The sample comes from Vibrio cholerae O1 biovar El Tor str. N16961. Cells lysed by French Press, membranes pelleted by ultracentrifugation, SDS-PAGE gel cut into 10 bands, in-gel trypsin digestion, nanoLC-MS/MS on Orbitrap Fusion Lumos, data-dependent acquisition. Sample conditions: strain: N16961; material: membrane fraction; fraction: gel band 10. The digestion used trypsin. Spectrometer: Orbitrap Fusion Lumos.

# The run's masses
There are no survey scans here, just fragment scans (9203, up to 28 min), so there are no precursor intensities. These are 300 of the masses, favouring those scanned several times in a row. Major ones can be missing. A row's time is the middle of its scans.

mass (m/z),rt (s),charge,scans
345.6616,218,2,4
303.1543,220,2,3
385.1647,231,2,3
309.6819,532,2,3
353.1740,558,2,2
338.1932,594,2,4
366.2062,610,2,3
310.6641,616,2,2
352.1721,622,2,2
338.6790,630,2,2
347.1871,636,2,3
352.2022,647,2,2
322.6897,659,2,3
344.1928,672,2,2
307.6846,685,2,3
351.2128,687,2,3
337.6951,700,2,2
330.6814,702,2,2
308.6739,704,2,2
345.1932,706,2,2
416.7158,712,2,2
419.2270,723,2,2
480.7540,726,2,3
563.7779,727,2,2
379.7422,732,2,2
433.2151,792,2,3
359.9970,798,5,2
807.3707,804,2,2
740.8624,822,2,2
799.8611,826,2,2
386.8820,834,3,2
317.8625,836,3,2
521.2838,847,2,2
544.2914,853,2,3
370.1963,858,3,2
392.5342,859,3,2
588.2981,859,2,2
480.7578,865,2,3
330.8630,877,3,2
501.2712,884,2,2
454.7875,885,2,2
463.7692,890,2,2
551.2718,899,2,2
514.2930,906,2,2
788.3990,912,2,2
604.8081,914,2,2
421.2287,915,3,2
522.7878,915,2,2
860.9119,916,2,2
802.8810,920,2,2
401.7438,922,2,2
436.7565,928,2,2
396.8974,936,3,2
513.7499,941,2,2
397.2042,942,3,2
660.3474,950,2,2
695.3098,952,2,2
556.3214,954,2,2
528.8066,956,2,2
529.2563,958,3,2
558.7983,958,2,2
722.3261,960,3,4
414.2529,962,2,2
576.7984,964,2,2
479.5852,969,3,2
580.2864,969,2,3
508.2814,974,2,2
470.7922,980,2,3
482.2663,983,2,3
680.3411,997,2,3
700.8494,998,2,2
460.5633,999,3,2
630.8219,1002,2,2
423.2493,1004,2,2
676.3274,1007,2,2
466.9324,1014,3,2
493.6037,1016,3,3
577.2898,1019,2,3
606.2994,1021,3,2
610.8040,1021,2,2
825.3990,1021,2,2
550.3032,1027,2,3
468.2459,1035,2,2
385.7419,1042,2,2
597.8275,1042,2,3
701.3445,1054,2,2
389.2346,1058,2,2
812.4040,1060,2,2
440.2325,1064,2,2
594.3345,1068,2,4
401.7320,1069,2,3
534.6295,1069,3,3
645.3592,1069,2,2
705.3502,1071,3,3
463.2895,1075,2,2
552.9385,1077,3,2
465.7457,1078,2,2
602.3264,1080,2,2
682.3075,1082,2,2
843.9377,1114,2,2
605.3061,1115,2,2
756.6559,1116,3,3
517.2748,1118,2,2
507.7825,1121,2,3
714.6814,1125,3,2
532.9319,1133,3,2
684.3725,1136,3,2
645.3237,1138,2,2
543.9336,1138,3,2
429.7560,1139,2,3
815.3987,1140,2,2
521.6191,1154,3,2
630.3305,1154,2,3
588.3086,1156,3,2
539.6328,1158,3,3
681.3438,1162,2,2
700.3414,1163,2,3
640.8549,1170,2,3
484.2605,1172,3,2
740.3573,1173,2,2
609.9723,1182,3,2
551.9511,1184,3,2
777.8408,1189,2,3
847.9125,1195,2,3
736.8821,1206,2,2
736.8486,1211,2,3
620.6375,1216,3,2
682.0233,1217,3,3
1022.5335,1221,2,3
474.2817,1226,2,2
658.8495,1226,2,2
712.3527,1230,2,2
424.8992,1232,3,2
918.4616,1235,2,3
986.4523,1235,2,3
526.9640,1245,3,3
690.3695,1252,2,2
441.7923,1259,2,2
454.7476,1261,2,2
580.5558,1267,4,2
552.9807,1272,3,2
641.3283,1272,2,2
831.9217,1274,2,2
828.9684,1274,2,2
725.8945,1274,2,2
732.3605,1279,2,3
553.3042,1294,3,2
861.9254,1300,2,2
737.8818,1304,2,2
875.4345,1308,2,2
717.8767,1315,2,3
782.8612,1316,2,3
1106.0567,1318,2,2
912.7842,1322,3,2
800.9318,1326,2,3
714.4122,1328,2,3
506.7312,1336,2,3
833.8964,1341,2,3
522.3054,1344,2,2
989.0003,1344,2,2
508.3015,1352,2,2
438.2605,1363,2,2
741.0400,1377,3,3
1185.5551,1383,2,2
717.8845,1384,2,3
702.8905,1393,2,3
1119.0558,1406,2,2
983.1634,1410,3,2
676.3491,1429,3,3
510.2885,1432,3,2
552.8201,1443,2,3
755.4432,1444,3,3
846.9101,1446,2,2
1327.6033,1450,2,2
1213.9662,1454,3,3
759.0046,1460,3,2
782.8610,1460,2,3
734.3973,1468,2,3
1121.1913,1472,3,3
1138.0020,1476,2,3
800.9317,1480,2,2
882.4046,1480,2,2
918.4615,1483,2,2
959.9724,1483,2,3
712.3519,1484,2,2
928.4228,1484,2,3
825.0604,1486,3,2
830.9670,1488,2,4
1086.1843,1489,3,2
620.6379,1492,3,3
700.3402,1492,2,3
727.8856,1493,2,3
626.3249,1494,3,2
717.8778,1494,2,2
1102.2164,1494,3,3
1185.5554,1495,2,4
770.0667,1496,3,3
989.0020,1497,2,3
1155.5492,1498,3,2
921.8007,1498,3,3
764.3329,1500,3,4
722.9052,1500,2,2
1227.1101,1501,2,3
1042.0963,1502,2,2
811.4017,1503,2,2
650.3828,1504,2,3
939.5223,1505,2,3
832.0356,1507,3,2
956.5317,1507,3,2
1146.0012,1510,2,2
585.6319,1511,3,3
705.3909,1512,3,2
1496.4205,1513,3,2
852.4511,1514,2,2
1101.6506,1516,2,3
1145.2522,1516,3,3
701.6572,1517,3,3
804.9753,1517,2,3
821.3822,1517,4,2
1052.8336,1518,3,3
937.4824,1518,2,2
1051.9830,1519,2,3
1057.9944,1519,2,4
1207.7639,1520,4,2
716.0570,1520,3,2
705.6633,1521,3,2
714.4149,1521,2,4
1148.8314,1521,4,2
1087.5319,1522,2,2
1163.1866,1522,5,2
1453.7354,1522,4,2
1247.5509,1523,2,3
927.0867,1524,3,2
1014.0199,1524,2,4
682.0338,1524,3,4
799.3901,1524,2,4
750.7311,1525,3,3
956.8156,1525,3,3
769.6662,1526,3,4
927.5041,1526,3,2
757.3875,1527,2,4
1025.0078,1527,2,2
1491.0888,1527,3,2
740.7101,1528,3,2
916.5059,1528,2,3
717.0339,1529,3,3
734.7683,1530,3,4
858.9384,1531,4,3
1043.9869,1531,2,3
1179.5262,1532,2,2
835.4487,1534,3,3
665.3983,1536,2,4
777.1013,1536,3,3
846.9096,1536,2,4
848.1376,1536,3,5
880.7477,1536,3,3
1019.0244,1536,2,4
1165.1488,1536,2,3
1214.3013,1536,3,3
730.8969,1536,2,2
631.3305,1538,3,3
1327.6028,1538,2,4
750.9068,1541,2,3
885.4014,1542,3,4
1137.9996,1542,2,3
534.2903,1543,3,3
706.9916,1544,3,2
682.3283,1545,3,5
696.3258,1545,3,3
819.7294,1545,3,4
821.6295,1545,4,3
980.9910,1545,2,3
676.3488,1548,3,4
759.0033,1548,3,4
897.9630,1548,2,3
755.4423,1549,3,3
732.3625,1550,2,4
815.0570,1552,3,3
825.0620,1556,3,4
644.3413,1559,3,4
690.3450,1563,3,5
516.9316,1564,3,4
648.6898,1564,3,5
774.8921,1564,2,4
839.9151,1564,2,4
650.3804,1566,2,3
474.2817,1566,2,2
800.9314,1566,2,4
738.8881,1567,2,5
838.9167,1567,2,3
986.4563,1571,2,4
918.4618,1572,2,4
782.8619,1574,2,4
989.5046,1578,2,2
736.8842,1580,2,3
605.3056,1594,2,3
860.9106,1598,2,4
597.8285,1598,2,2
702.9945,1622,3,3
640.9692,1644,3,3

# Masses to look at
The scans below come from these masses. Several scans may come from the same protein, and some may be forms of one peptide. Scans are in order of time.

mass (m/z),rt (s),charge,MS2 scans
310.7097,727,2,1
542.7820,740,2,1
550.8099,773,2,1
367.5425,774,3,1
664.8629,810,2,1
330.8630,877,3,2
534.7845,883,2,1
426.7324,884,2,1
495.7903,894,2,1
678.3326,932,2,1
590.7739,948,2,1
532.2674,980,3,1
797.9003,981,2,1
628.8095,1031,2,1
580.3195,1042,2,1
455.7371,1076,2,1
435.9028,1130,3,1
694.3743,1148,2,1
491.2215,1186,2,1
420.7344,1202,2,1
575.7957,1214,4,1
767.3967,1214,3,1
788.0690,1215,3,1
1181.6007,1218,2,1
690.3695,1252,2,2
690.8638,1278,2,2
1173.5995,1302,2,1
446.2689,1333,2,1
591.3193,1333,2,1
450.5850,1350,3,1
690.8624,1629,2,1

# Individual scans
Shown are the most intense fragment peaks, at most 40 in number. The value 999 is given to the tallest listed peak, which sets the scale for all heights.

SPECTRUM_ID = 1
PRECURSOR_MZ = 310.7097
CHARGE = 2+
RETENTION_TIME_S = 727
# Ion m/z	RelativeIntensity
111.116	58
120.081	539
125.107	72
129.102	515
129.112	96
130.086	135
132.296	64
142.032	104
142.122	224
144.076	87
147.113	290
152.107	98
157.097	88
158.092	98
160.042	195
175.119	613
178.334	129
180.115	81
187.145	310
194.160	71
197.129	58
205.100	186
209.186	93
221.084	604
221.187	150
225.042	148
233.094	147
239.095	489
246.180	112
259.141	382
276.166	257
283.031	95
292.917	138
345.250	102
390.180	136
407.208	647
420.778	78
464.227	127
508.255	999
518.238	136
Annotated peaks: no assignments
Peptide: none found

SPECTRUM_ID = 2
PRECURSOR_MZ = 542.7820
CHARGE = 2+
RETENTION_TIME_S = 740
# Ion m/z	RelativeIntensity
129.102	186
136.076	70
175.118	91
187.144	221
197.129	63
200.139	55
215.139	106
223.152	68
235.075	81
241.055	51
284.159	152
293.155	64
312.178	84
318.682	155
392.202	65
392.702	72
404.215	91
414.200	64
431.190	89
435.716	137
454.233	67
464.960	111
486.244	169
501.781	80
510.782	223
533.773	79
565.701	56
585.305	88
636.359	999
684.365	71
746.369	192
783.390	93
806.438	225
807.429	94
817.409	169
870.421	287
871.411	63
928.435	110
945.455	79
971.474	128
Annotated peaks:
175.118 → y1+ +R
312.178 → y2+ +H
636.359 → y5+ +PNL
318.682 → y5++
783.390 → y6+ +M(+15.99)
392.202 → y6++
870.421 → y7+ +S
435.716 → y7++
971.474 → y8+ +T
486.244 → y8++
215.139 → b2+ +LT
197.129 → b2-H2O+
284.159 → b3-H2O+
431.190 → b4-H2O+
187.144 → a2+
510.782 → precursor-CH4SO++
533.773 → precursor-H2O++
235.075 → int SM(+15.99)
Peptide: LTSM(+15.99)PNLHR
Confidence in the match: 0.99
Source protein: Chemotaxis protein CheV (VC_2202, Q9KQ05)
Probably co-isolated: AKEQQVQANDLQEK, charge 3, m/z 543.61; its peaks: b2+ 200.139, y3+ 404.215, b6+ 684.365, y6+ 746.369, y7+ 817.409

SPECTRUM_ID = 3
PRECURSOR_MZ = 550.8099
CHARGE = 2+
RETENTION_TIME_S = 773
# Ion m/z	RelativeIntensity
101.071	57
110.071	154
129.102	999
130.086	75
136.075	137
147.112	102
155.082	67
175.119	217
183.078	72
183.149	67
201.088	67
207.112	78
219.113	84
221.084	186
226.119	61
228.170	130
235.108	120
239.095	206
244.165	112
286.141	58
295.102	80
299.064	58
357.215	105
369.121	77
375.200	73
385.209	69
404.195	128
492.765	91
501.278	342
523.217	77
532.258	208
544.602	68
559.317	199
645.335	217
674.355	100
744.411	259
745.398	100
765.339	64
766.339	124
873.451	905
Annotated peaks:
147.112 → y1+ +K
244.165 → y2+ +P
404.195 → y3+ +C(+57.02)
532.258 → y4+ +Q
645.335 → y5+ +L
744.411 → y6+ +V
873.451 → y7+ +E
501.278 → y8++ +K
228.170 → b2+ +VK
357.215 → b3+ +E
129.102 → y1-H2O+
130.086 → y1-NH3+
492.765 → y8-NH3++
101.071 → immonium Q
Peptide: VKEVLQC(+57.02)PK
Confidence in the match: 0.99
Source protein: Chemotaxis protein CheV (VC_2202, Q9KQ05)

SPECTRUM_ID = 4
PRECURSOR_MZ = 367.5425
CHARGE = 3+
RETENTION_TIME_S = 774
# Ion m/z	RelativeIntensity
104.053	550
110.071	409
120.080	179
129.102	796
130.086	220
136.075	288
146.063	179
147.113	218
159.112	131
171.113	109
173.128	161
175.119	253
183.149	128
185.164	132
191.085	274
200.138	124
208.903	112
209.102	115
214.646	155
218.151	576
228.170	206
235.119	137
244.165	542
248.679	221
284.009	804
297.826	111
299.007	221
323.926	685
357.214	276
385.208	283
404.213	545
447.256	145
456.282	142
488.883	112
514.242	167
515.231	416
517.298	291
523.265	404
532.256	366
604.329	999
Same neutral mass as scan 3, in a different charge state and at about the same time. Shared peaks include that scan's b2+, b3+, y1+, y2+ and y4+.
Annotated peaks:
147.113 → y1+ +K
244.165 → y2+ +P
532.256 → y4+ +QC(+57.02)
228.170 → b2+ +VK
357.214 → b3+ +E
456.282 → b4+ +V
129.102 → y1-H2O+
130.086 → y1-NH3+
514.242 → y4-H2O+
515.231 → y4-NH3+
Peptide: VKEVLQC(+57.02)PK
Confidence in the match: 0.99
Source protein: Chemotaxis protein CheV (VC_2202, Q9KQ05)

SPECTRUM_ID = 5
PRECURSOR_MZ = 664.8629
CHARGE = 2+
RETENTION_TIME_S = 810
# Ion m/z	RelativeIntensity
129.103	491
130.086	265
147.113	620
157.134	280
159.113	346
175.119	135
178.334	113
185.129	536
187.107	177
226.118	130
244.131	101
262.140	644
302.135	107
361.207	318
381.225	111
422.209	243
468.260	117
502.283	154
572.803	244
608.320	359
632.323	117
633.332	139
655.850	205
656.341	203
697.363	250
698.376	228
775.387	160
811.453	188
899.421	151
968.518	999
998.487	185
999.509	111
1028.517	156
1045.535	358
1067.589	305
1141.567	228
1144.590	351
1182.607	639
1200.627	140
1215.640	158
Annotated peaks:
147.113 → y1+ +K
262.140 → y2+ +D
361.207 → y3+ +V
775.387 → y7+
1045.535 → y10+ +GGR
1144.590 → y11+ +V
572.803 → y11++
1215.640 → y12+ +A
608.320 → y12++
185.129 → b2+ +LA
968.518 → b10+
1067.589 → b11+ +V
1182.607 → b12+ +D
129.103 → y1-H2O+
130.086 → y1-NH3+
244.131 → y2-H2O+
1028.517 → y10-NH3+
157.134 → a2+
655.850 → precursor-H2O++
656.341 → precursor-NH3++
Peptide: LAVGGRPTTDVDK
Confidence in the match: 0.99
Source protein: Chemotaxis protein CheV (VC_2202, Q9KQ05)

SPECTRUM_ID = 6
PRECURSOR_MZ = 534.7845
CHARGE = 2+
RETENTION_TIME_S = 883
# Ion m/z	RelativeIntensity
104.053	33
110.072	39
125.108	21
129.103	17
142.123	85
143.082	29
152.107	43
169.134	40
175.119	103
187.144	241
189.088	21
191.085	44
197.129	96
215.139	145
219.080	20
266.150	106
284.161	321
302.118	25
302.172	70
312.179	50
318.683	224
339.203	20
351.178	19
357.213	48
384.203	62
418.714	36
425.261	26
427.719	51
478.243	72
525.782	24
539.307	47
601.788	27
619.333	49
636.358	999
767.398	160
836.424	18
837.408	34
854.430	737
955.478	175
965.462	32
Against scan 2, the neutral mass is about 16.00 Da lighter. Recurring here: scan 2's b2+, y1+, y2+, y5+ and y5++. Shifted by that mass, divided by the ion's charge: that scan's y6+ to 767.398, y6++ to 384.203, y7+ to 854.430, y7++ to 427.719, y8+ to 955.478.
Annotated peaks:
175.119 → y1+ +R
312.179 → y2+ +H
425.261 → y3+ +L
539.307 → y4+ +N
636.358 → y5+ +P
318.683 → y5++
767.398 → y6+ +M
384.203 → y6++
854.430 → y7+ +S
427.719 → y7++
955.478 → y8+ +T
478.243 → y8++
215.139 → b2+ +LT
302.172 → b3+ +S
619.333 → y5-NH3+
836.424 → y7-H2O+
837.408 → y7-NH3+
418.714 → y7-H2O++
197.129 → b2-H2O+
284.161 → b3-H2O+
187.144 → a2+
525.782 → precursor-H2O++
189.088 → int TS
191.085 → int SM-CO
219.080 → int SM
104.053 → immonium M
110.072 → immonium H
Peptide: LTSMPNLHR
Confidence in the match: 0.99
Source protein: Chemotaxis protein CheV (VC_2202, Q9KQ05)

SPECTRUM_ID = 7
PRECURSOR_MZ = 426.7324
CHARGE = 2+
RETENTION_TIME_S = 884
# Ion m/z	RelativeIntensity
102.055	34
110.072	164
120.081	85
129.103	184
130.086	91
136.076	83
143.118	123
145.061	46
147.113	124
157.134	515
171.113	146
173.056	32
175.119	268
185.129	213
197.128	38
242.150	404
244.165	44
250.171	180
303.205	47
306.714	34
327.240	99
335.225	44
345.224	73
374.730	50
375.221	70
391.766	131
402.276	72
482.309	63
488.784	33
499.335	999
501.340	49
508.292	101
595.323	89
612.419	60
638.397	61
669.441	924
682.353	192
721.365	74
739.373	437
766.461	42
Annotated peaks:
175.119 → y1+ +R
345.224 → y3+ +GI
508.292 → y4+ +Y
595.323 → y5+ +S
682.353 → y6+ +S
739.373 → y7+ +G
171.113 → b2+ +LG
721.365 → y7-H2O+
143.118 → a2+
136.076 → immonium Y
Peptide: LGSSYGIR
Confidence in the match: 0.99
Source protein: Ribosome maturation factor RimM (rimM, Q9KUF9)
Probably co-isolated: ALGLPVKR, charge 2, m/z 427.28; its peaks: b2+ 185.129, b3+ 242.150, y4+ 499.335, y5+ 612.419, y6+ 669.441

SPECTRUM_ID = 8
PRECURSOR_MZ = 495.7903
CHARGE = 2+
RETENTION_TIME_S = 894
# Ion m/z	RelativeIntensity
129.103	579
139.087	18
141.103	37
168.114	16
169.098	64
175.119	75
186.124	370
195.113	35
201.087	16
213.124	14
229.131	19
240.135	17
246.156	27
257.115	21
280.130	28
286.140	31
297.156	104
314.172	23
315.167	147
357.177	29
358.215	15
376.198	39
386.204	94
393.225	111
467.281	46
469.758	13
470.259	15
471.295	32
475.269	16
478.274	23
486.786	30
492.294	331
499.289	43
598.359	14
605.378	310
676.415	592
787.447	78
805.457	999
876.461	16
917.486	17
Annotated peaks:
175.119 → y1+ +R
246.156 → y2+ +A
393.225 → y3+ +F
492.294 → y4+ +V
605.378 → y5+ +I
676.415 → y6+ +A
805.457 → y7+ +E
467.281 → y8++ +K
186.124 → b2+ +GK
315.167 → b3+ +E
386.204 → b4+ +A
499.289 → b5+ +I
598.359 → b6+ +V
229.131 → y2-NH3+
376.198 → y3-NH3+
475.269 → y4-NH3+
787.447 → y7-H2O+
168.114 → b2-H2O+
169.098 → b2-NH3+
297.156 → b3-H2O+
471.295 → a5+
486.786 → precursor-H2O++
201.087 → int EA
314.172 → int EAI
Peptide: GKEAIVFAR
Confidence in the match: 0.99
Source protein: Protein translocase subunit SecE (secE, Q9KV36)

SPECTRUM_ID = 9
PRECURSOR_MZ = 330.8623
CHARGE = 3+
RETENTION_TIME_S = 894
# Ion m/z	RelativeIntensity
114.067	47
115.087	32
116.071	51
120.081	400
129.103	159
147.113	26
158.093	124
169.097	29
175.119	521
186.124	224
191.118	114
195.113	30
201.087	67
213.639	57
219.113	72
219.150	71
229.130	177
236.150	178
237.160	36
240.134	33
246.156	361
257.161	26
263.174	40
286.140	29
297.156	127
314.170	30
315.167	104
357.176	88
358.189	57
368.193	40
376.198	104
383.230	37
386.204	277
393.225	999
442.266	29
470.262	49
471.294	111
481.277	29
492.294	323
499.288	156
The same neutral mass as scan 8, in a different charge state and at about the same time. The peaks in common include scan 8's b2+, b3+, b4+, b5+, y1+, y2+, y3+ and y4+.
Annotated peaks:
175.119 → y1+ +R
246.156 → y2+ +A
393.225 → y3+ +F
492.294 → y4+ +V
186.124 → b2+ +GK
315.167 → b3+ +E
386.204 → b4+ +A
499.288 → b5+ +I
158.093 → y1-NH3+
229.130 → y2-NH3+
376.198 → y3-NH3+
169.097 → b2-NH3+
297.156 → b3-H2O+
368.193 → b4-H2O+
481.277 → b5-H2O+
471.294 → a5+
191.118 → int FA-CO
201.087 → int EA
219.113 → int FA
314.170 → int EAI
442.266 → int KEAI
120.081 → immonium F
Peptide: GKEAIVFAR
Confidence in the match: 0.99
Source protein: Protein translocase subunit SecE (secE, Q9KV36)

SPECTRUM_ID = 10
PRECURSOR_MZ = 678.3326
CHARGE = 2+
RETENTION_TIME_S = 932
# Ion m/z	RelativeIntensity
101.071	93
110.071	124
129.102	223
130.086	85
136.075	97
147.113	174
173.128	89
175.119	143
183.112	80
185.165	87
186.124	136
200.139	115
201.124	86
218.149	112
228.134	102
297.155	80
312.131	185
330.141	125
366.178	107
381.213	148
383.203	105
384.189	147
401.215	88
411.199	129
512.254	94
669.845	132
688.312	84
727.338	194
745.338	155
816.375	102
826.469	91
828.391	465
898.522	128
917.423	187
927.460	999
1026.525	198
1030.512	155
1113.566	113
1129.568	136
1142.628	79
Annotated peaks:
147.113 → y1+ +K
218.149 → y2+ +A
381.213 → y3+ +Y
512.254 → y4+ +M
727.338 → y6+ +SQ
828.391 → y7+ +T
927.460 → y8+ +V
1026.525 → y9+ +V
1113.566 → y10+ +S
330.141 → b4+
129.102 → y1-H2O+
130.086 → y1-NH3+
200.139 → y2-H2O+
201.124 → y2-NH3+
312.131 → b4-H2O+
411.199 → b5-H2O+
101.071 → a2+
136.075 → immonium Y
Peptide: AGNSVVTSQMYAK
Confidence in the match: 0.99
Source protein: Transcriptional regulator, LuxR family (VC_A0952, Q9KKZ8)

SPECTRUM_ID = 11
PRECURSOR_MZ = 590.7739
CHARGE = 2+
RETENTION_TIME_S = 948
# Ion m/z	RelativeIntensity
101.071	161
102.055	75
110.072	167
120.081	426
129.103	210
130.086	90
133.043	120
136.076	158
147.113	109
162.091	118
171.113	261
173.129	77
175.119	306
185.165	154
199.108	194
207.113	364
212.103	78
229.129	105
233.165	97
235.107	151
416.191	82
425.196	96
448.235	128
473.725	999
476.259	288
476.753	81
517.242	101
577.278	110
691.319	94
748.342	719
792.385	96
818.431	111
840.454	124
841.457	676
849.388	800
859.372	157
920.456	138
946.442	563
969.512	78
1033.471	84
Annotated peaks:
175.119 → y1+ +R
448.235 → y3+ +LC(+57.02)
577.278 → y4+ +E
691.319 → y5+ +N
748.342 → y6+ +G
849.388 → y7+ +T
425.196 → y7++
946.442 → y8+ +P
473.725 → y8++
1033.471 → y9+ +S
517.242 → y9++
235.107 → b2+ +FS
416.191 → y7-H2O++
207.113 → a2+
171.113 → int PT-CO
199.108 → int PT
102.055 → immonium E
120.081 → immonium F
133.043 → immonium C(cam)
Peptide: FSPTGNELC(+57.02)R
Confidence in the match: 0.99
Source protein: TIGR03899 family protein (VC_2557, Q9KP22)

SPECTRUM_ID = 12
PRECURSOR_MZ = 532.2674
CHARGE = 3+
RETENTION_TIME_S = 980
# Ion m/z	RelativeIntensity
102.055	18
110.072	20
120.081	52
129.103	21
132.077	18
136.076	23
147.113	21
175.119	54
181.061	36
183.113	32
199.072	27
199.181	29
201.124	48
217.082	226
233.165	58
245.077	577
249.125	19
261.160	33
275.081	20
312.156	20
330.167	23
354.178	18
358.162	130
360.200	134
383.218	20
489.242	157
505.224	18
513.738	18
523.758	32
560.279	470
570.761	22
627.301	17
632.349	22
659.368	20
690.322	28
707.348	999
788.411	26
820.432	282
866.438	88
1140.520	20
Annotated peaks:
147.113 → y1+ +K
866.438 → y7+
513.738 → y8++ +C(+57.02)
1140.520 → y9+ +N
570.761 → y9++
627.301 → y10++ +I
129.103 → y1-H2O+
505.224 → y8-NH3++
102.055 → a1+
201.124 → a2+
110.072 → immonium H
Peptide: EVIINC(+57.02)PQDIEHK
Confidence in the match: 0.90
Source protein: Transcriptional regulator, LuxR family (VC_A0952, Q9KKZ8)
Probably co-isolated: DEIFAEGQR, charge 2, m/z 532.75; its peaks: y1+ 175.119, b2+ 245.077, b3+ 358.162, y3+ 360.200, y4+ 489.242, y5+ 560.279, y6+ 707.348, y7+ 820.432

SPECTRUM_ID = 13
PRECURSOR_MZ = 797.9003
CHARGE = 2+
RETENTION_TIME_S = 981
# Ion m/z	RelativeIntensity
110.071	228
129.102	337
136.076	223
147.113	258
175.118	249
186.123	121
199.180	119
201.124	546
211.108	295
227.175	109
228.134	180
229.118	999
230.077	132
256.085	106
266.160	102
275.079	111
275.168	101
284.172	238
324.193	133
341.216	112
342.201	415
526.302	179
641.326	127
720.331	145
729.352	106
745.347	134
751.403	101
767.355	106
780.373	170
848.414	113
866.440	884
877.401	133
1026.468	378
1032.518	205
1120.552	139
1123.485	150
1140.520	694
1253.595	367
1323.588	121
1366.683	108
Same neutral mass as scan 12, at another charge and at about the same time. Recurring here: scan 12's y1+, y7+ and y9+.
Annotated peaks:
147.113 → y1+ +K
284.172 → y2+ +H
526.302 → y4+ +IE
641.326 → y5+ +D
866.440 → y7+ +PQ
1026.468 → y8+ +C(+57.02)
1140.520 → y9+ +N
1253.595 → y10+ +I
1366.683 → y11+ +I
229.118 → b2+ +EV
342.201 → b3+ +I
729.352 → b6+ +INC(+57.02)
129.102 → y1-H2O+
266.160 → y2-H2O+
1123.485 → y9-NH3+
211.108 → b2-H2O+
324.193 → b3-H2O+
201.124 → a2+
199.180 → int II-CO
227.175 → int II
228.134 → int IN
275.079 → int NC(+57.02)
341.216 → int IIN
720.331 → int PQDIEH
110.071 → immonium H
Peptide: EVIINC(+57.02)PQDIEHK
Confidence in the match: 0.99
Source protein: Transcriptional regulator, LuxR family (VC_A0952, Q9KKZ8)

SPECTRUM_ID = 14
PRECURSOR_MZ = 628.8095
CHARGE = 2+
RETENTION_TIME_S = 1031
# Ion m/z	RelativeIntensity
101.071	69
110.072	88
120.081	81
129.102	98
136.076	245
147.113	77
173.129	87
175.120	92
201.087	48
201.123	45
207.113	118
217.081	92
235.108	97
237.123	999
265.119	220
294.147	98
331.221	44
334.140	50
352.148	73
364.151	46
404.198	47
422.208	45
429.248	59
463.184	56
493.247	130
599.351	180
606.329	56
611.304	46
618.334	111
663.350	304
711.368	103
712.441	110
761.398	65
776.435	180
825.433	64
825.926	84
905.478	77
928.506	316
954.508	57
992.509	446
Annotated peaks:
147.113 → y1+ +K
294.147 → y2+ +M(+15.99)
422.208 → y3+ +Q
493.247 → y4+ +A
606.329 → y5+ +L
663.350 → y6+ +G
776.435 → y7+ +L
905.478 → y8+ +E
992.509 → y9+ +S
265.119 → b2+ +TY
352.148 → b3+ +S
129.102 → y1-H2O+
404.198 → y3-H2O+
429.248 → y4-CH4SO+
599.351 → y6-CH4SO+
712.441 → y7-CH4SO+
928.506 → y9-CH4SO+
334.140 → b3-H2O+
463.184 → b4-H2O+
237.123 → a2+
217.081 → int SE
101.071 → immonium Q
136.076 → immonium Y
Peptide: TYSELGLAQM(+15.99)K
Confidence in the match: 0.90
Source protein: Phasin domain-containing protein (VC_A0689, Q9KLQ3)

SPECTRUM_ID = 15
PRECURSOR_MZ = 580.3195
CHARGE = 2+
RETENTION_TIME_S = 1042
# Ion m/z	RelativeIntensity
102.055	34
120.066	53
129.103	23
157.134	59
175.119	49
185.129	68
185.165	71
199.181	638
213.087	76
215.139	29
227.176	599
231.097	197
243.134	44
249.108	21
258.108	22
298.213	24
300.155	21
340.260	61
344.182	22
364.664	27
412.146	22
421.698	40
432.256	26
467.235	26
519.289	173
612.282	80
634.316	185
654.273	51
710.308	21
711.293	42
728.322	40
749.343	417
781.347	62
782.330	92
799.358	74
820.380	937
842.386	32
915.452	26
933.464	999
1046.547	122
Annotated peaks:
175.119 → y1+ +R
432.256 → y4+ +SVA
519.289 → y5+ +S
634.316 → y6+ +D
749.343 → y7+ +D
820.380 → y8+ +A
933.464 → y9+ +I
467.235 → y9++
1046.547 → y10+ +L
227.176 → b2+ +IL
340.260 → b3+ +I
915.452 → y9-H2O+
199.181 → a2+
157.134 → int IA-CO
185.129 → int IA
298.213 → int LIA
300.155 → int IAD
Peptide: ILIADDSSVAR
Confidence in the match: 0.99
Source protein: Chemotaxis protein CheV (VC_2202, Q9KQ05)

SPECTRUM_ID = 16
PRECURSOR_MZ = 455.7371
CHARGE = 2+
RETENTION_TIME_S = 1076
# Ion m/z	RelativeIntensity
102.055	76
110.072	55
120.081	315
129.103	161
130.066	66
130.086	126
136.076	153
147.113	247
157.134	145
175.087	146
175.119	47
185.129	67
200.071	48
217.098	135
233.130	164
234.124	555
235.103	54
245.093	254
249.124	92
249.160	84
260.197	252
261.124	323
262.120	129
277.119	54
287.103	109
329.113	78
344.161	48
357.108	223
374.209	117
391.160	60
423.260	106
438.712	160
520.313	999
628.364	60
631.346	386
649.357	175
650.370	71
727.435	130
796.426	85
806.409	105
Annotated peaks:
147.113 → y1+ +K
260.197 → y2+ +I
423.260 → y3+ +Y
520.313 → y4+ +P
649.357 → y5+ +E
796.426 → y6+ +F
262.120 → b2+ +NF
391.160 → b3+ +E
129.103 → y1-H2O+
130.086 → y1-NH3+
631.346 → y5-H2O+
245.093 → b2-NH3+
234.124 → a2+
233.130 → int PY-CO
249.124 → int FE-CO
261.124 → int PY
277.119 → int FE
374.209 → int PYI
102.055 → immonium E
120.081 → immonium F
136.076 → immonium Y
Peptide: NFEPYIK
Confidence in the match: 0.99
Source protein: Phasin domain-containing protein (VC_A0689, Q9KLQ3)

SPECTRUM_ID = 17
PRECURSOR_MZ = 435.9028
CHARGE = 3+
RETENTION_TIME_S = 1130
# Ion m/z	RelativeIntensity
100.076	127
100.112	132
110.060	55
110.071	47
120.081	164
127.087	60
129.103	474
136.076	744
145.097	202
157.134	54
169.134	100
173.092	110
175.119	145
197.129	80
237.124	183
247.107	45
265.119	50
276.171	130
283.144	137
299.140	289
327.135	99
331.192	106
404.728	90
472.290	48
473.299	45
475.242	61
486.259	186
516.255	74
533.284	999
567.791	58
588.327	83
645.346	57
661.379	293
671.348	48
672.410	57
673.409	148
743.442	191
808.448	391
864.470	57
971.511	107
Annotated peaks:
175.119 → y1+ +R
475.242 → y3+ +HY
588.327 → y4+ +L
864.470 → y6+ +YI
157.134 → a2+
110.071 → immonium H
136.076 → immonium Y
Peptide: LAQEYILHYR
Confidence in the match: 0.90
Source protein: Transcriptional regulator, LuxR family (VC_A0952, Q9KKZ8)

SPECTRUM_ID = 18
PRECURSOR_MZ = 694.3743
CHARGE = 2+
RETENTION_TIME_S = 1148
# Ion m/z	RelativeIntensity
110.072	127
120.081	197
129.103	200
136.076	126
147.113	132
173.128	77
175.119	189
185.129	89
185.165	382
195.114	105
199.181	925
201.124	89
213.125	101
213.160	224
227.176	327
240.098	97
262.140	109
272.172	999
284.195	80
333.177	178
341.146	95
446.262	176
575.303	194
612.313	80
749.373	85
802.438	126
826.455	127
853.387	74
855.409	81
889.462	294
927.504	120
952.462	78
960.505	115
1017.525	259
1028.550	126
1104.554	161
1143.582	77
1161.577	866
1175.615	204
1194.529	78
Annotated peaks:
147.113 → y1+ +K
262.140 → y2+ +D
333.177 → y3+ +A
446.262 → y4+ +I
575.303 → y5+ +E
802.438 → y7+ +NI
889.462 → y8+ +S
960.505 → y9+ +A
1017.525 → y10+ +G
1104.554 → y11+ +S
1161.577 → y12+ +G
227.176 → b2+ +LL
284.195 → b3+ +G
129.103 → y1-H2O+
199.181 → a2+
185.129 → int IA
Peptide: LLGSGASNIEIADK
Confidence in the match: 0.99
Source protein: Transcriptional regulator, LuxR family (VC_A0952, Q9KKZ8)
Probably co-isolated: IVFTTSTVGHIGR, charge 2, m/z 694.39; its peaks: y1+ 175.119, b2+ 213.160, y8+ 826.455, y9+ 927.504, y10+ 1028.550, y11+ 1175.615

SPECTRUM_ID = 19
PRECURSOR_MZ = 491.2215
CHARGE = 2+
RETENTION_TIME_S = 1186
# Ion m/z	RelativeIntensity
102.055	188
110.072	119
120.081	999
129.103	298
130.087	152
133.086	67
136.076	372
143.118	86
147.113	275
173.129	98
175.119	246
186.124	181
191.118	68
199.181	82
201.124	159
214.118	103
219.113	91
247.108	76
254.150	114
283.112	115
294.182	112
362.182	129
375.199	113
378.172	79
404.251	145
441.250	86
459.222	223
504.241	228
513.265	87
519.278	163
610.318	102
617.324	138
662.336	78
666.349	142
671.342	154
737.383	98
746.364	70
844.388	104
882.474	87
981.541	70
Annotated peaks:
147.113 → y1+ +K
294.182 → y2+ +F
441.250 → y3+ +F
671.342 → y5+ +TE
129.103 → y1-H2O+
130.087 → y1-NH3+
247.108 → b2-CH4SO+
283.112 → a2+
459.222 → precursor-CH4SO++
102.055 → immonium E
120.081 → immonium F
136.076 → immonium Y
Peptide: M(+15.99)YTEFFK
Confidence in the match: 0.99
Source protein: Phasin domain-containing protein (VC_A0689, Q9KLQ3)
Probably co-isolated: ILTQAEAEIEAER, charge 3, m/z 491.59; its peaks: y1+ 175.119, y3+ 375.199, y4+ 504.241, y5+ 617.324, y6+ 746.364

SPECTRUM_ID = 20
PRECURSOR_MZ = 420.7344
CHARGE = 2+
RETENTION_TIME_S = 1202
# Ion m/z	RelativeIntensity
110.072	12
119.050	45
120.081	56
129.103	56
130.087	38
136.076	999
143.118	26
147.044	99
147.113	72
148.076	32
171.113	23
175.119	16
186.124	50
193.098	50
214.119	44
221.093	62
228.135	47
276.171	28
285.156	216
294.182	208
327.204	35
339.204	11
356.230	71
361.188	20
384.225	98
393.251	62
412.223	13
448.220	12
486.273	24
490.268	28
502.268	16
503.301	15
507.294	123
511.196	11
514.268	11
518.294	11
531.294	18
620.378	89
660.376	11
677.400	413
Annotated peaks:
147.113 → y1+ +K
294.182 → y2+ +F
393.251 → y3+ +V
507.294 → y4+ +N
620.378 → y5+ +I
677.400 → y6+ +G
339.204 → y6++
221.093 → b2+ +YG
448.220 → b4+ +IN
129.103 → y1-H2O+
130.087 → y1-NH3+
276.171 → y2-H2O+
490.268 → y4-NH3+
660.376 → y6-NH3+
193.098 → a2+
412.223 → precursor-NH3++
143.118 → int GI-CO
171.113 → int GI
186.124 → int NV-CO
214.119 → int NV
228.135 → int IN
285.156 → int GIN
327.204 → int INV
361.188 → int NVF
384.225 → int GINV
120.081 → immonium F
136.076 → immonium Y
Peptide: YGINVFK
Confidence in the match: 0.99
Source protein: Chemotaxis protein CheV (VC_2202, Q9KQ05)

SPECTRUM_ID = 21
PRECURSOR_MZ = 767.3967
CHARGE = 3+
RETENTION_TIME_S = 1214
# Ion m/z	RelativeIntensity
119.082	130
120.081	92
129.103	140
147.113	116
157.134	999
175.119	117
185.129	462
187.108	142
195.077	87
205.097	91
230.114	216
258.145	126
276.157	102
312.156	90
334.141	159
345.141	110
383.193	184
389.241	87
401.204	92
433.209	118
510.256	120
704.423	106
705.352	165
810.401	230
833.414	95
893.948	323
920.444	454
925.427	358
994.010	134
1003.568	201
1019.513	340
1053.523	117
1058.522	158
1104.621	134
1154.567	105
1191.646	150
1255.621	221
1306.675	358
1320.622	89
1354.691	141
Annotated peaks:
147.113 → y1+ +K
276.157 → y2+ +E
510.256 → y4+ +AY
810.401 → y7+ +GKD
925.427 → y8+ +D
1053.523 → y9+ +K
1154.567 → y10+ +T
1255.621 → y11+ +T
1354.691 → y12+ +V
893.948 → y16++
994.010 → y18++ +SI
1058.522 → y19++ +E
185.129 → b2+ +AI
401.204 → b4+ +ES
129.103 → y1-H2O+
258.145 → y2-H2O+
383.193 → b4-H2O+
157.134 → a2+
205.097 → int GF
334.141 → int GFE
433.209 → int GFEV
120.081 → immonium F
Peptide: AIESIGFEVVTTKDGKDAYEK
Confidence in the match: 0.99
Source protein: Chemotaxis protein CheV (VC_2202, Q9KQ05)
Probably co-isolated: TQDSTGEITTIIEK, charge 2, m/z 768.39; its peaks: b2+ 230.114, b3+ 345.141, y3+ 389.241, y6+ 704.423, y9+ 1003.568, y10+ 1104.621, y11+ 1191.646, y12+ 1306.675

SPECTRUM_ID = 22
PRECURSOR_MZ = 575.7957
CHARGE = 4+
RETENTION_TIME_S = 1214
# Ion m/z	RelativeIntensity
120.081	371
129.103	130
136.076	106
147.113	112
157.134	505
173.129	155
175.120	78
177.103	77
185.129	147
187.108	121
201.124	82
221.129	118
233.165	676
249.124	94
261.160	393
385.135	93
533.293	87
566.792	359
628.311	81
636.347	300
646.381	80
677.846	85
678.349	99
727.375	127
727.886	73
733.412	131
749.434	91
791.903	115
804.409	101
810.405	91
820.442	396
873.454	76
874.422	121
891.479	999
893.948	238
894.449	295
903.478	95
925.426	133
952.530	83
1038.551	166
Same neutral mass as scan 21, in a different charge state and at about the same time. Recurring here: that scan's b2+, y1+, y7+, y8+ and y16++.
Annotated peaks:
147.113 → y1+ +K
810.405 → y7+
925.426 → y8+ +D
628.311 → y11++ +TTK
677.846 → y12++ +V
727.375 → y13++ +V
791.903 → y14++ +E
893.948 → y16++ +GF
185.129 → b2+ +AI
129.103 → y1-H2O+
157.134 → a2+
120.081 → immonium F
136.076 → immonium Y
678.349 → y12++ M+1
894.449 → y16++ M+1
Peptide: AIESIGFEVVTTKDGKDAYEK
Confidence in the match: 0.90
Source protein: Chemotaxis protein CheV (VC_2202, Q9KQ05)
Probably co-isolated: LFASSLSEVAK, charge 2, m/z 576.32; its peaks: b2+ 261.160, y5+ 533.293, y6+ 646.381, y7+ 733.412, y8+ 820.442, y9+ 891.479, y10+ 1038.551

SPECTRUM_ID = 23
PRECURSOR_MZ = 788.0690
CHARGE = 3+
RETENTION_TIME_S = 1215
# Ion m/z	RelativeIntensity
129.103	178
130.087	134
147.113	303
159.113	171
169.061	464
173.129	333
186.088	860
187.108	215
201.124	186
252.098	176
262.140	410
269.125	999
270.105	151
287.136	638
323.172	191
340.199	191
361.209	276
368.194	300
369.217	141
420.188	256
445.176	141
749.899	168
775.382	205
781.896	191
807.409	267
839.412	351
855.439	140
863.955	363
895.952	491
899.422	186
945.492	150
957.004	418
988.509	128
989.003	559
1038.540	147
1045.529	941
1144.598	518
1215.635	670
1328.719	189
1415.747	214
Compared with scan 5, this peptide measures about 1033.47 Da heavier. Recurring here: that scan's y1+, y2+, y3+, y7+, y10+, y11+ and y12+.
Annotated peaks:
147.113 → y1+ +K
262.140 → y2+ +D
361.209 → y3+ +V
775.382 → y7+
988.509 → y9+ +GR
1045.529 → y10+ +G
1144.598 → y11+ +V
1215.635 → y12+ +A
1328.719 → y13+ +L
1415.747 → y14+ +S
781.896 → y15++ +M(+15.99)
839.412 → y16++ +D
895.952 → y17++ +I
945.492 → y18++ +V
989.003 → y19++ +S
1038.540 → y20++ +V
186.088 → b2+ +GQ
287.136 → b3+ +T
129.103 → y1-H2O+
130.087 → y1-NH3+
749.899 → y15-CH4SO++
807.409 → y16-CH4SO++
863.955 → y17-CH4SO++
957.004 → y19-CH4SO++
169.061 → b2-NH3+
269.125 → b3-H2O+
368.194 → b4-H2O+
159.113 → int VS-CO
173.129 → int TV-CO
187.108 → int VS
201.124 → int TV
Peptide: GQTVSVIDM(+15.99)SLAVGGRPTTDVDK
Confidence in the match: 0.99
Source protein: Chemotaxis protein CheV (VC_2202, Q9KQ05)

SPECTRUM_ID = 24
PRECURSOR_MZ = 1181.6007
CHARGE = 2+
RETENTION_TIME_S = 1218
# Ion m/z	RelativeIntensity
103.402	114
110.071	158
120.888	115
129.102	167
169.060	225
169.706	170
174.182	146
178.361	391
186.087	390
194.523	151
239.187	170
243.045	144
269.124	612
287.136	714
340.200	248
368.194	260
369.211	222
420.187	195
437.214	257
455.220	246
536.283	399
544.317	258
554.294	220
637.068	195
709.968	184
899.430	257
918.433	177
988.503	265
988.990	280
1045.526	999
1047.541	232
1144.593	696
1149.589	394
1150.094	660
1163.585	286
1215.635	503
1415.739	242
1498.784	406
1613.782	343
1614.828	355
Same neutral mass as scan 23, in a different charge state and at about the same time. Recurring here: that scan's b2+, b3+, y9+, y10+, y11+, y12+, y14+ and y19++.
Annotated peaks:
988.503 → y9+
1045.526 → y10+ +G
1144.593 → y11+ +V
1215.635 → y12+ +A
1415.739 → y14+ +SL
988.990 → y19++
186.087 → b2+ +GQ
287.136 → b3+ +T
129.102 → y1-H2O+
1498.784 → y15-CH4SO+
169.060 → b2-NH3+
269.124 → b3-H2O+
368.194 → b4-H2O+
455.220 → b5-H2O+
554.294 → b6-H2O+
Peptide: GQTVSVIDM(+15.99)SLAVGGRPTTDVDK
Confidence in the match: 0.90
Source protein: Chemotaxis protein CheV (VC_2202, Q9KQ05)

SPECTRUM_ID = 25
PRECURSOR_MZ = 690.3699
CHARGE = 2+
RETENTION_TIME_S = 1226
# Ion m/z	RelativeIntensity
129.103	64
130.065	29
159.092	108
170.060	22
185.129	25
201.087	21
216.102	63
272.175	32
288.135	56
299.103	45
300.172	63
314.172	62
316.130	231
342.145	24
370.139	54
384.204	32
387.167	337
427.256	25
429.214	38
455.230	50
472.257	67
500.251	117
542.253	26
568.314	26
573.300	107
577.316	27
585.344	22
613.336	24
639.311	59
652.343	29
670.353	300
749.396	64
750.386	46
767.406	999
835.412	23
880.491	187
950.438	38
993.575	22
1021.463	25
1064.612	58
Annotated peaks:
573.300 → y6+
670.353 → y7+ +P
767.406 → y8+ +P
384.204 → y8++
880.491 → y9+ +L
993.575 → y10+ +I
1064.612 → y11+ +A
316.130 → b2+ +WE
387.167 → b3+ +A
500.251 → b4+ +I
613.336 → b5+ +L
129.103 → y1-H2O+
652.343 → y7-H2O+
749.396 → y8-H2O+
750.386 → y8-NH3+
288.135 → a2+
472.257 → a4+
585.344 → a5+
185.129 → int AI
201.087 → int EA
314.172 → int EAI
427.256 → int EAIL
159.092 → immonium W
Peptide: WEAILPPPNGTGK
Confidence in the match: 0.99
Source protein: Chemotaxis protein CheV (VC_2202, Q9KQ05)

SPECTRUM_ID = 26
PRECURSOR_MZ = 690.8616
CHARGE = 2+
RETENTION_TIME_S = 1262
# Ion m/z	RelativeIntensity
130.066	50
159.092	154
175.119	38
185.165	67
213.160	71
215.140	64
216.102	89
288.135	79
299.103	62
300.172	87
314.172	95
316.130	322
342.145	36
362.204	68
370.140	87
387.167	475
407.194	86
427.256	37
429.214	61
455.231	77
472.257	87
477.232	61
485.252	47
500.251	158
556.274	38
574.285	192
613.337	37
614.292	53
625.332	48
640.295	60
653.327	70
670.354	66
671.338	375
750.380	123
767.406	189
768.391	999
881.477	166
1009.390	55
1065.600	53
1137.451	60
Against scan 25, this peptide measures about 0.98 Da heavier. Shared peaks include scan 25's b2+, b3+, b4+ and b5+. Moved by the same mass: that scan's y6+ to 574.285, y7+ to 671.338, y8+ to 768.391, y9+ to 881.477, y11+ to 1065.600.
Annotated peaks:
362.204 → y4+
477.232 → y5+ +N(+0.98)
574.285 → y6+ +P
671.338 → y7+ +P
768.391 → y8+ +P
881.477 → y9+ +L
1065.600 → y11+ +AI
316.130 → b2+ +WE
387.167 → b3+ +A
500.251 → b4+ +I
613.337 → b5+ +L
556.274 → y6-H2O+
653.327 → y7-H2O+
750.380 → y8-H2O+
288.135 → a2+
472.257 → a4+
314.172 → int EAI
407.194 → int PPPN(+0.98)
427.256 → int EAIL
159.092 → immonium W
Peptide: WEAILPPPN(+0.98)GTGK
Confidence in the match: 0.99
Source protein: Chemotaxis protein CheV (VC_2202, Q9KQ05)

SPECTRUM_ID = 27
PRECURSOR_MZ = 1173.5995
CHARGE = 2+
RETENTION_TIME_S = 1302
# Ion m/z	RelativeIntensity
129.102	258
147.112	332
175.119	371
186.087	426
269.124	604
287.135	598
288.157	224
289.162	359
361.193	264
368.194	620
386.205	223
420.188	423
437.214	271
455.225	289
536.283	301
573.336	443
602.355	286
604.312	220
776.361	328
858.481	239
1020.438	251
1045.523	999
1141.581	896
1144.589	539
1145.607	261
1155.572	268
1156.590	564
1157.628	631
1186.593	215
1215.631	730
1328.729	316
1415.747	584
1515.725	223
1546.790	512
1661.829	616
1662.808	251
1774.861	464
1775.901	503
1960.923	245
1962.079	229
Relative to scan 23, this peptide measures about 16.00 Da lighter. Shared peaks include scan 23's b2+, b3+, y1+, y10+, y11+, y12+ and y13+.
Annotated peaks:
147.112 → y1+ +K
1045.523 → y10+
1144.589 → y11+ +V
1215.631 → y12+ +A
1328.729 → y13+ +L
1546.790 → y15+ +MS
1661.829 → y16+ +D
186.087 → b2+ +GQ
287.135 → b3+ +T
386.205 → b4+ +V
1415.747 → b15+
129.102 → y1-H2O+
269.124 → b3-H2O+
368.194 → b4-H2O+
455.225 → b5-H2O+
288.157 → int TVS
Peptide: GQTVSVIDMSLAVGGRPTTDVDK
Confidence in the match: 0.99
Source protein: Chemotaxis protein CheV (VC_2202, Q9KQ05)

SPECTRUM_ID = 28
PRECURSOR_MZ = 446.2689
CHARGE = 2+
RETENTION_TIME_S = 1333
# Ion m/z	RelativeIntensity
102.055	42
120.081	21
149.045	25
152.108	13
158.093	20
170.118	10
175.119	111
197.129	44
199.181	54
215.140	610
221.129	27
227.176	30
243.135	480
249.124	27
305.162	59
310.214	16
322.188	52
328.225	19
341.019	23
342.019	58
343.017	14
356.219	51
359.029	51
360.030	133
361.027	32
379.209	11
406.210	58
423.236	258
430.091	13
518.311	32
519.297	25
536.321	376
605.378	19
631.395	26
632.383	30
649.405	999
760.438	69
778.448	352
Annotated peaks:
175.119 → y1+ +R
322.188 → y2+ +F
423.236 → y3+ +T
536.321 → y4+ +L
649.405 → y5+ +L
778.448 → y6+ +E
243.135 → b2+ +LE
356.219 → b3+ +L
158.093 → y1-NH3+
305.162 → y2-NH3+
406.210 → y3-NH3+
518.311 → y4-H2O+
519.297 → y4-NH3+
631.395 → y5-H2O+
632.383 → y5-NH3+
760.438 → y6-H2O+
215.140 → a2+
328.225 → a3+
199.181 → int LL-CO
221.129 → int TF-CO
227.176 → int LL
249.124 → int TF
102.055 → immonium E
120.081 → immonium F
Peptide: LELLTFR
Confidence in the match: 0.99
Source protein: Chemotaxis protein CheV (VC_2202, Q9KQ05)

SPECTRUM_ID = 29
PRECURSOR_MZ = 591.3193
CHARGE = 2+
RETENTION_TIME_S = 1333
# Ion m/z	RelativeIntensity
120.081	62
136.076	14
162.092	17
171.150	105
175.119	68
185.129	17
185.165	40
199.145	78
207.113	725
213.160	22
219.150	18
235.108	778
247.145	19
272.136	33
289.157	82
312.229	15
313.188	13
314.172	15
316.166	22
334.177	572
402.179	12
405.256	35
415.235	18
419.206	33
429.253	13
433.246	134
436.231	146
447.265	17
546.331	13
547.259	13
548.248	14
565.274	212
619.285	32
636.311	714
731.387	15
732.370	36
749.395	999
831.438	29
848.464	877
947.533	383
Annotated peaks:
175.119 → y1+ +R
436.231 → y3+ +FN
565.274 → y4+ +E
636.311 → y5+ +A
749.395 → y6+ +I
848.464 → y7+ +V
947.533 → y8+ +V
235.108 → b2+ +SF
334.177 → b3+ +V
433.246 → b4+ +V
546.331 → b5+ +I
272.136 → y2-NH3+
419.206 → y3-NH3+
547.259 → y4-H2O+
548.248 → y4-NH3+
619.285 → y5-NH3+
731.387 → y6-H2O+
732.370 → y6-NH3+
831.438 → y7-NH3+
316.166 → b3-H2O+
415.235 → b4-H2O+
207.113 → a2+
171.150 → int VV-CO
185.129 → int IA
185.165 → int VI-CO
199.145 → int VV
213.160 → int VI
219.150 → int FV-CO
247.145 → int FV
312.229 → int VVI
314.172 → int IAE
120.081 → immonium F
Peptide: SFVVIAEFNR
Confidence in the match: 0.99
Source protein: Chemotaxis protein CheV (VC_2202, Q9KQ05)

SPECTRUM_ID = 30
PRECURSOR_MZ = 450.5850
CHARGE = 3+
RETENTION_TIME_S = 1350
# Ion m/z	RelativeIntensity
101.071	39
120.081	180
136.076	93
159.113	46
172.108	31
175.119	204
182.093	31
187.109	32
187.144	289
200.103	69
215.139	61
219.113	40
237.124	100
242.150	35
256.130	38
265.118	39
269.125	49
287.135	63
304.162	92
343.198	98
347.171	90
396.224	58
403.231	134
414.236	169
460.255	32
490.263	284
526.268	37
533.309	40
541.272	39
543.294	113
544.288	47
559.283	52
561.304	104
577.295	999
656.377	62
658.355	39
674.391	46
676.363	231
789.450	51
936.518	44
Annotated peaks:
175.119 → y1+ +R
304.162 → y2+ +E
403.231 → y3+ +V
490.263 → y4+ +S
577.295 → y5+ +S
676.363 → y6+ +V
789.450 → y7+ +L
936.518 → y8+ +F
215.139 → b2+ +TI
343.198 → b3+ +Q
414.236 → b4+ +A
561.304 → b5+ +F
674.391 → b6+ +L
287.135 → y2-NH3+
237.124 → y4-NH3++
559.283 → y5-H2O+
658.355 → y6-H2O+
396.224 → b4-H2O+
543.294 → b5-H2O+
656.377 → b6-H2O+
187.144 → a2+
533.309 → a5+
159.113 → int VS-CO
172.108 → int QA-CO
187.109 → int VS
200.103 → int QA
219.113 → int AF
242.150 → int IQ
347.171 → int QAF
460.255 → int IQAF
101.071 → immonium Q
120.081 → immonium F
Peptide: TIQAFLVSSVER
Confidence in the match: 0.99
Source protein: Chemotaxis protein CheV (VC_2202, Q9KQ05)

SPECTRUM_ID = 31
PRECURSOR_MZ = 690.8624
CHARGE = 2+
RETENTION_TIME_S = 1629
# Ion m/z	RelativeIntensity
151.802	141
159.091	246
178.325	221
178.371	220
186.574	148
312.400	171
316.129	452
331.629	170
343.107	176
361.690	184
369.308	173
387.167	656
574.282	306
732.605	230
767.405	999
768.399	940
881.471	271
The same precursor as scan 26, but 6 min later. Shared peaks include that scan's b2+, b3+, y6+, y8+ and y9+.
Annotated peaks:
574.282 → y6+
768.399 → y8+ +PP
881.471 → y9+ +L
316.129 → b2+ +WE
387.167 → b3+ +A
159.091 → immonium W
Peptide: WEAILPPPN(+0.98)GTGK
Confidence in the match: 0.80
Source protein: Chemotaxis protein CheV (VC_2202, Q9KQ05), if the peptide is right

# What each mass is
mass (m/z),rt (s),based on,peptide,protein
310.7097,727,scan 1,not assigned,-
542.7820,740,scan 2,LTSM(+15.99)PNLHR,Chemotaxis protein CheV (Q9KQ05)
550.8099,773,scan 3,VKEVLQC(+57.02)PK,Chemotaxis protein CheV (Q9KQ05)
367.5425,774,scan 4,VKEVLQC(+57.02)PK,Chemotaxis protein CheV (Q9KQ05)
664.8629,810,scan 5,LAVGGRPTTDVDK,Chemotaxis protein CheV (Q9KQ05)
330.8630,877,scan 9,GKEAIVFAR,secE
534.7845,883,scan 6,LTSMPNLHR,Chemotaxis protein CheV (Q9KQ05)
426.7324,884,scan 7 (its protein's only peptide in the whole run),LGSSYGIR,rimM (rests on one peptide)
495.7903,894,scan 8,GKEAIVFAR,secE
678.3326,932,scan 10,AGNSVVTSQMYAK,"Transcriptional regulator, LuxR family (Q9KKZ8)"
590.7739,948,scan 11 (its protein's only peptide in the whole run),FSPTGNELC(+57.02)R,TIGR03899 family protein (Q9KP22) (rests on one peptide)
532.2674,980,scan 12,EVIINC(+57.02)PQDIEHK,"Transcriptional regulator, LuxR family (Q9KKZ8)"
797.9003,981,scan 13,EVIINC(+57.02)PQDIEHK,"Transcriptional regulator, LuxR family (Q9KKZ8)"
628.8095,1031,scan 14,TYSELGLAQM(+15.99)K,Phasin domain-containing protein (Q9KLQ3)
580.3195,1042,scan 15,ILIADDSSVAR,Chemotaxis protein CheV (Q9KQ05)
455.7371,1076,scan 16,NFEPYIK,Phasin domain-containing protein (Q9KLQ3)
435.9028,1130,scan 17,LAQEYILHYR,"Transcriptional regulator, LuxR family (Q9KKZ8)"
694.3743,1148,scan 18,LLGSGASNIEIADK,"Transcriptional regulator, LuxR family (Q9KKZ8)"
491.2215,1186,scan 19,M(+15.99)YTEFFK,Phasin domain-containing protein (Q9KLQ3)
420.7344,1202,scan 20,YGINVFK,Chemotaxis protein CheV (Q9KQ05)
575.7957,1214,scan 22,AIESIGFEVVTTKDGKDAYEK,Chemotaxis protein CheV (Q9KQ05)
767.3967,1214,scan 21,AIESIGFEVVTTKDGKDAYEK,Chemotaxis protein CheV (Q9KQ05)
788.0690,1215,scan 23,GQTVSVIDM(+15.99)SLAVGGRPTTDVDK,Chemotaxis protein CheV (Q9KQ05)
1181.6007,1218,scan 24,GQTVSVIDM(+15.99)SLAVGGRPTTDVDK,Chemotaxis protein CheV (Q9KQ05)
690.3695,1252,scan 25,WEAILPPPNGTGK,Chemotaxis protein CheV (Q9KQ05)
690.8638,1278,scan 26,WEAILPPPN(+0.98)GTGK,Chemotaxis protein CheV (Q9KQ05)
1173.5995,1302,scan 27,GQTVSVIDMSLAVGGRPTTDVDK,Chemotaxis protein CheV (Q9KQ05)
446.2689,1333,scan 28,LELLTFR,Chemotaxis protein CheV (Q9KQ05)
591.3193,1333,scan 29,SFVVIAEFNR,Chemotaxis protein CheV (Q9KQ05)
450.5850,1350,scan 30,TIQAFLVSSVER,Chemotaxis protein CheV (Q9KQ05)
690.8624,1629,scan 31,WEAILPPPN(+0.98)GTGK (uncertain),"Chemotaxis protein CheV (Q9KQ05), if the peptide is right"

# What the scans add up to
- Scans 2, 3, 4, 5, 6, 15, 20, 21, 22, 23, 24, 25, 26, 27, 28, 29 and 30: 11 peptides of Chemotaxis protein CheV (VC_2202, Q9KQ05). These scans cover residues 20-26, 33-57, 67-111, 117-129, 184-194 and 200-220 of its 308 residues. Scan 31 may belong here too.
- Scans 10, 12, 13, 17 and 18: 4 peptides of Transcriptional regulator, LuxR family (VC_A0952, Q9KKZ8). These scans cover residues 85-97, 136-158 and 169-182 of its 224 residues.
- Scans 14, 16 and 19: 3 peptides of Phasin domain-containing protein (VC_A0689, Q9KLQ3). These scans cover residues 1-7, 16-22 and 44-54 of its 115 residues.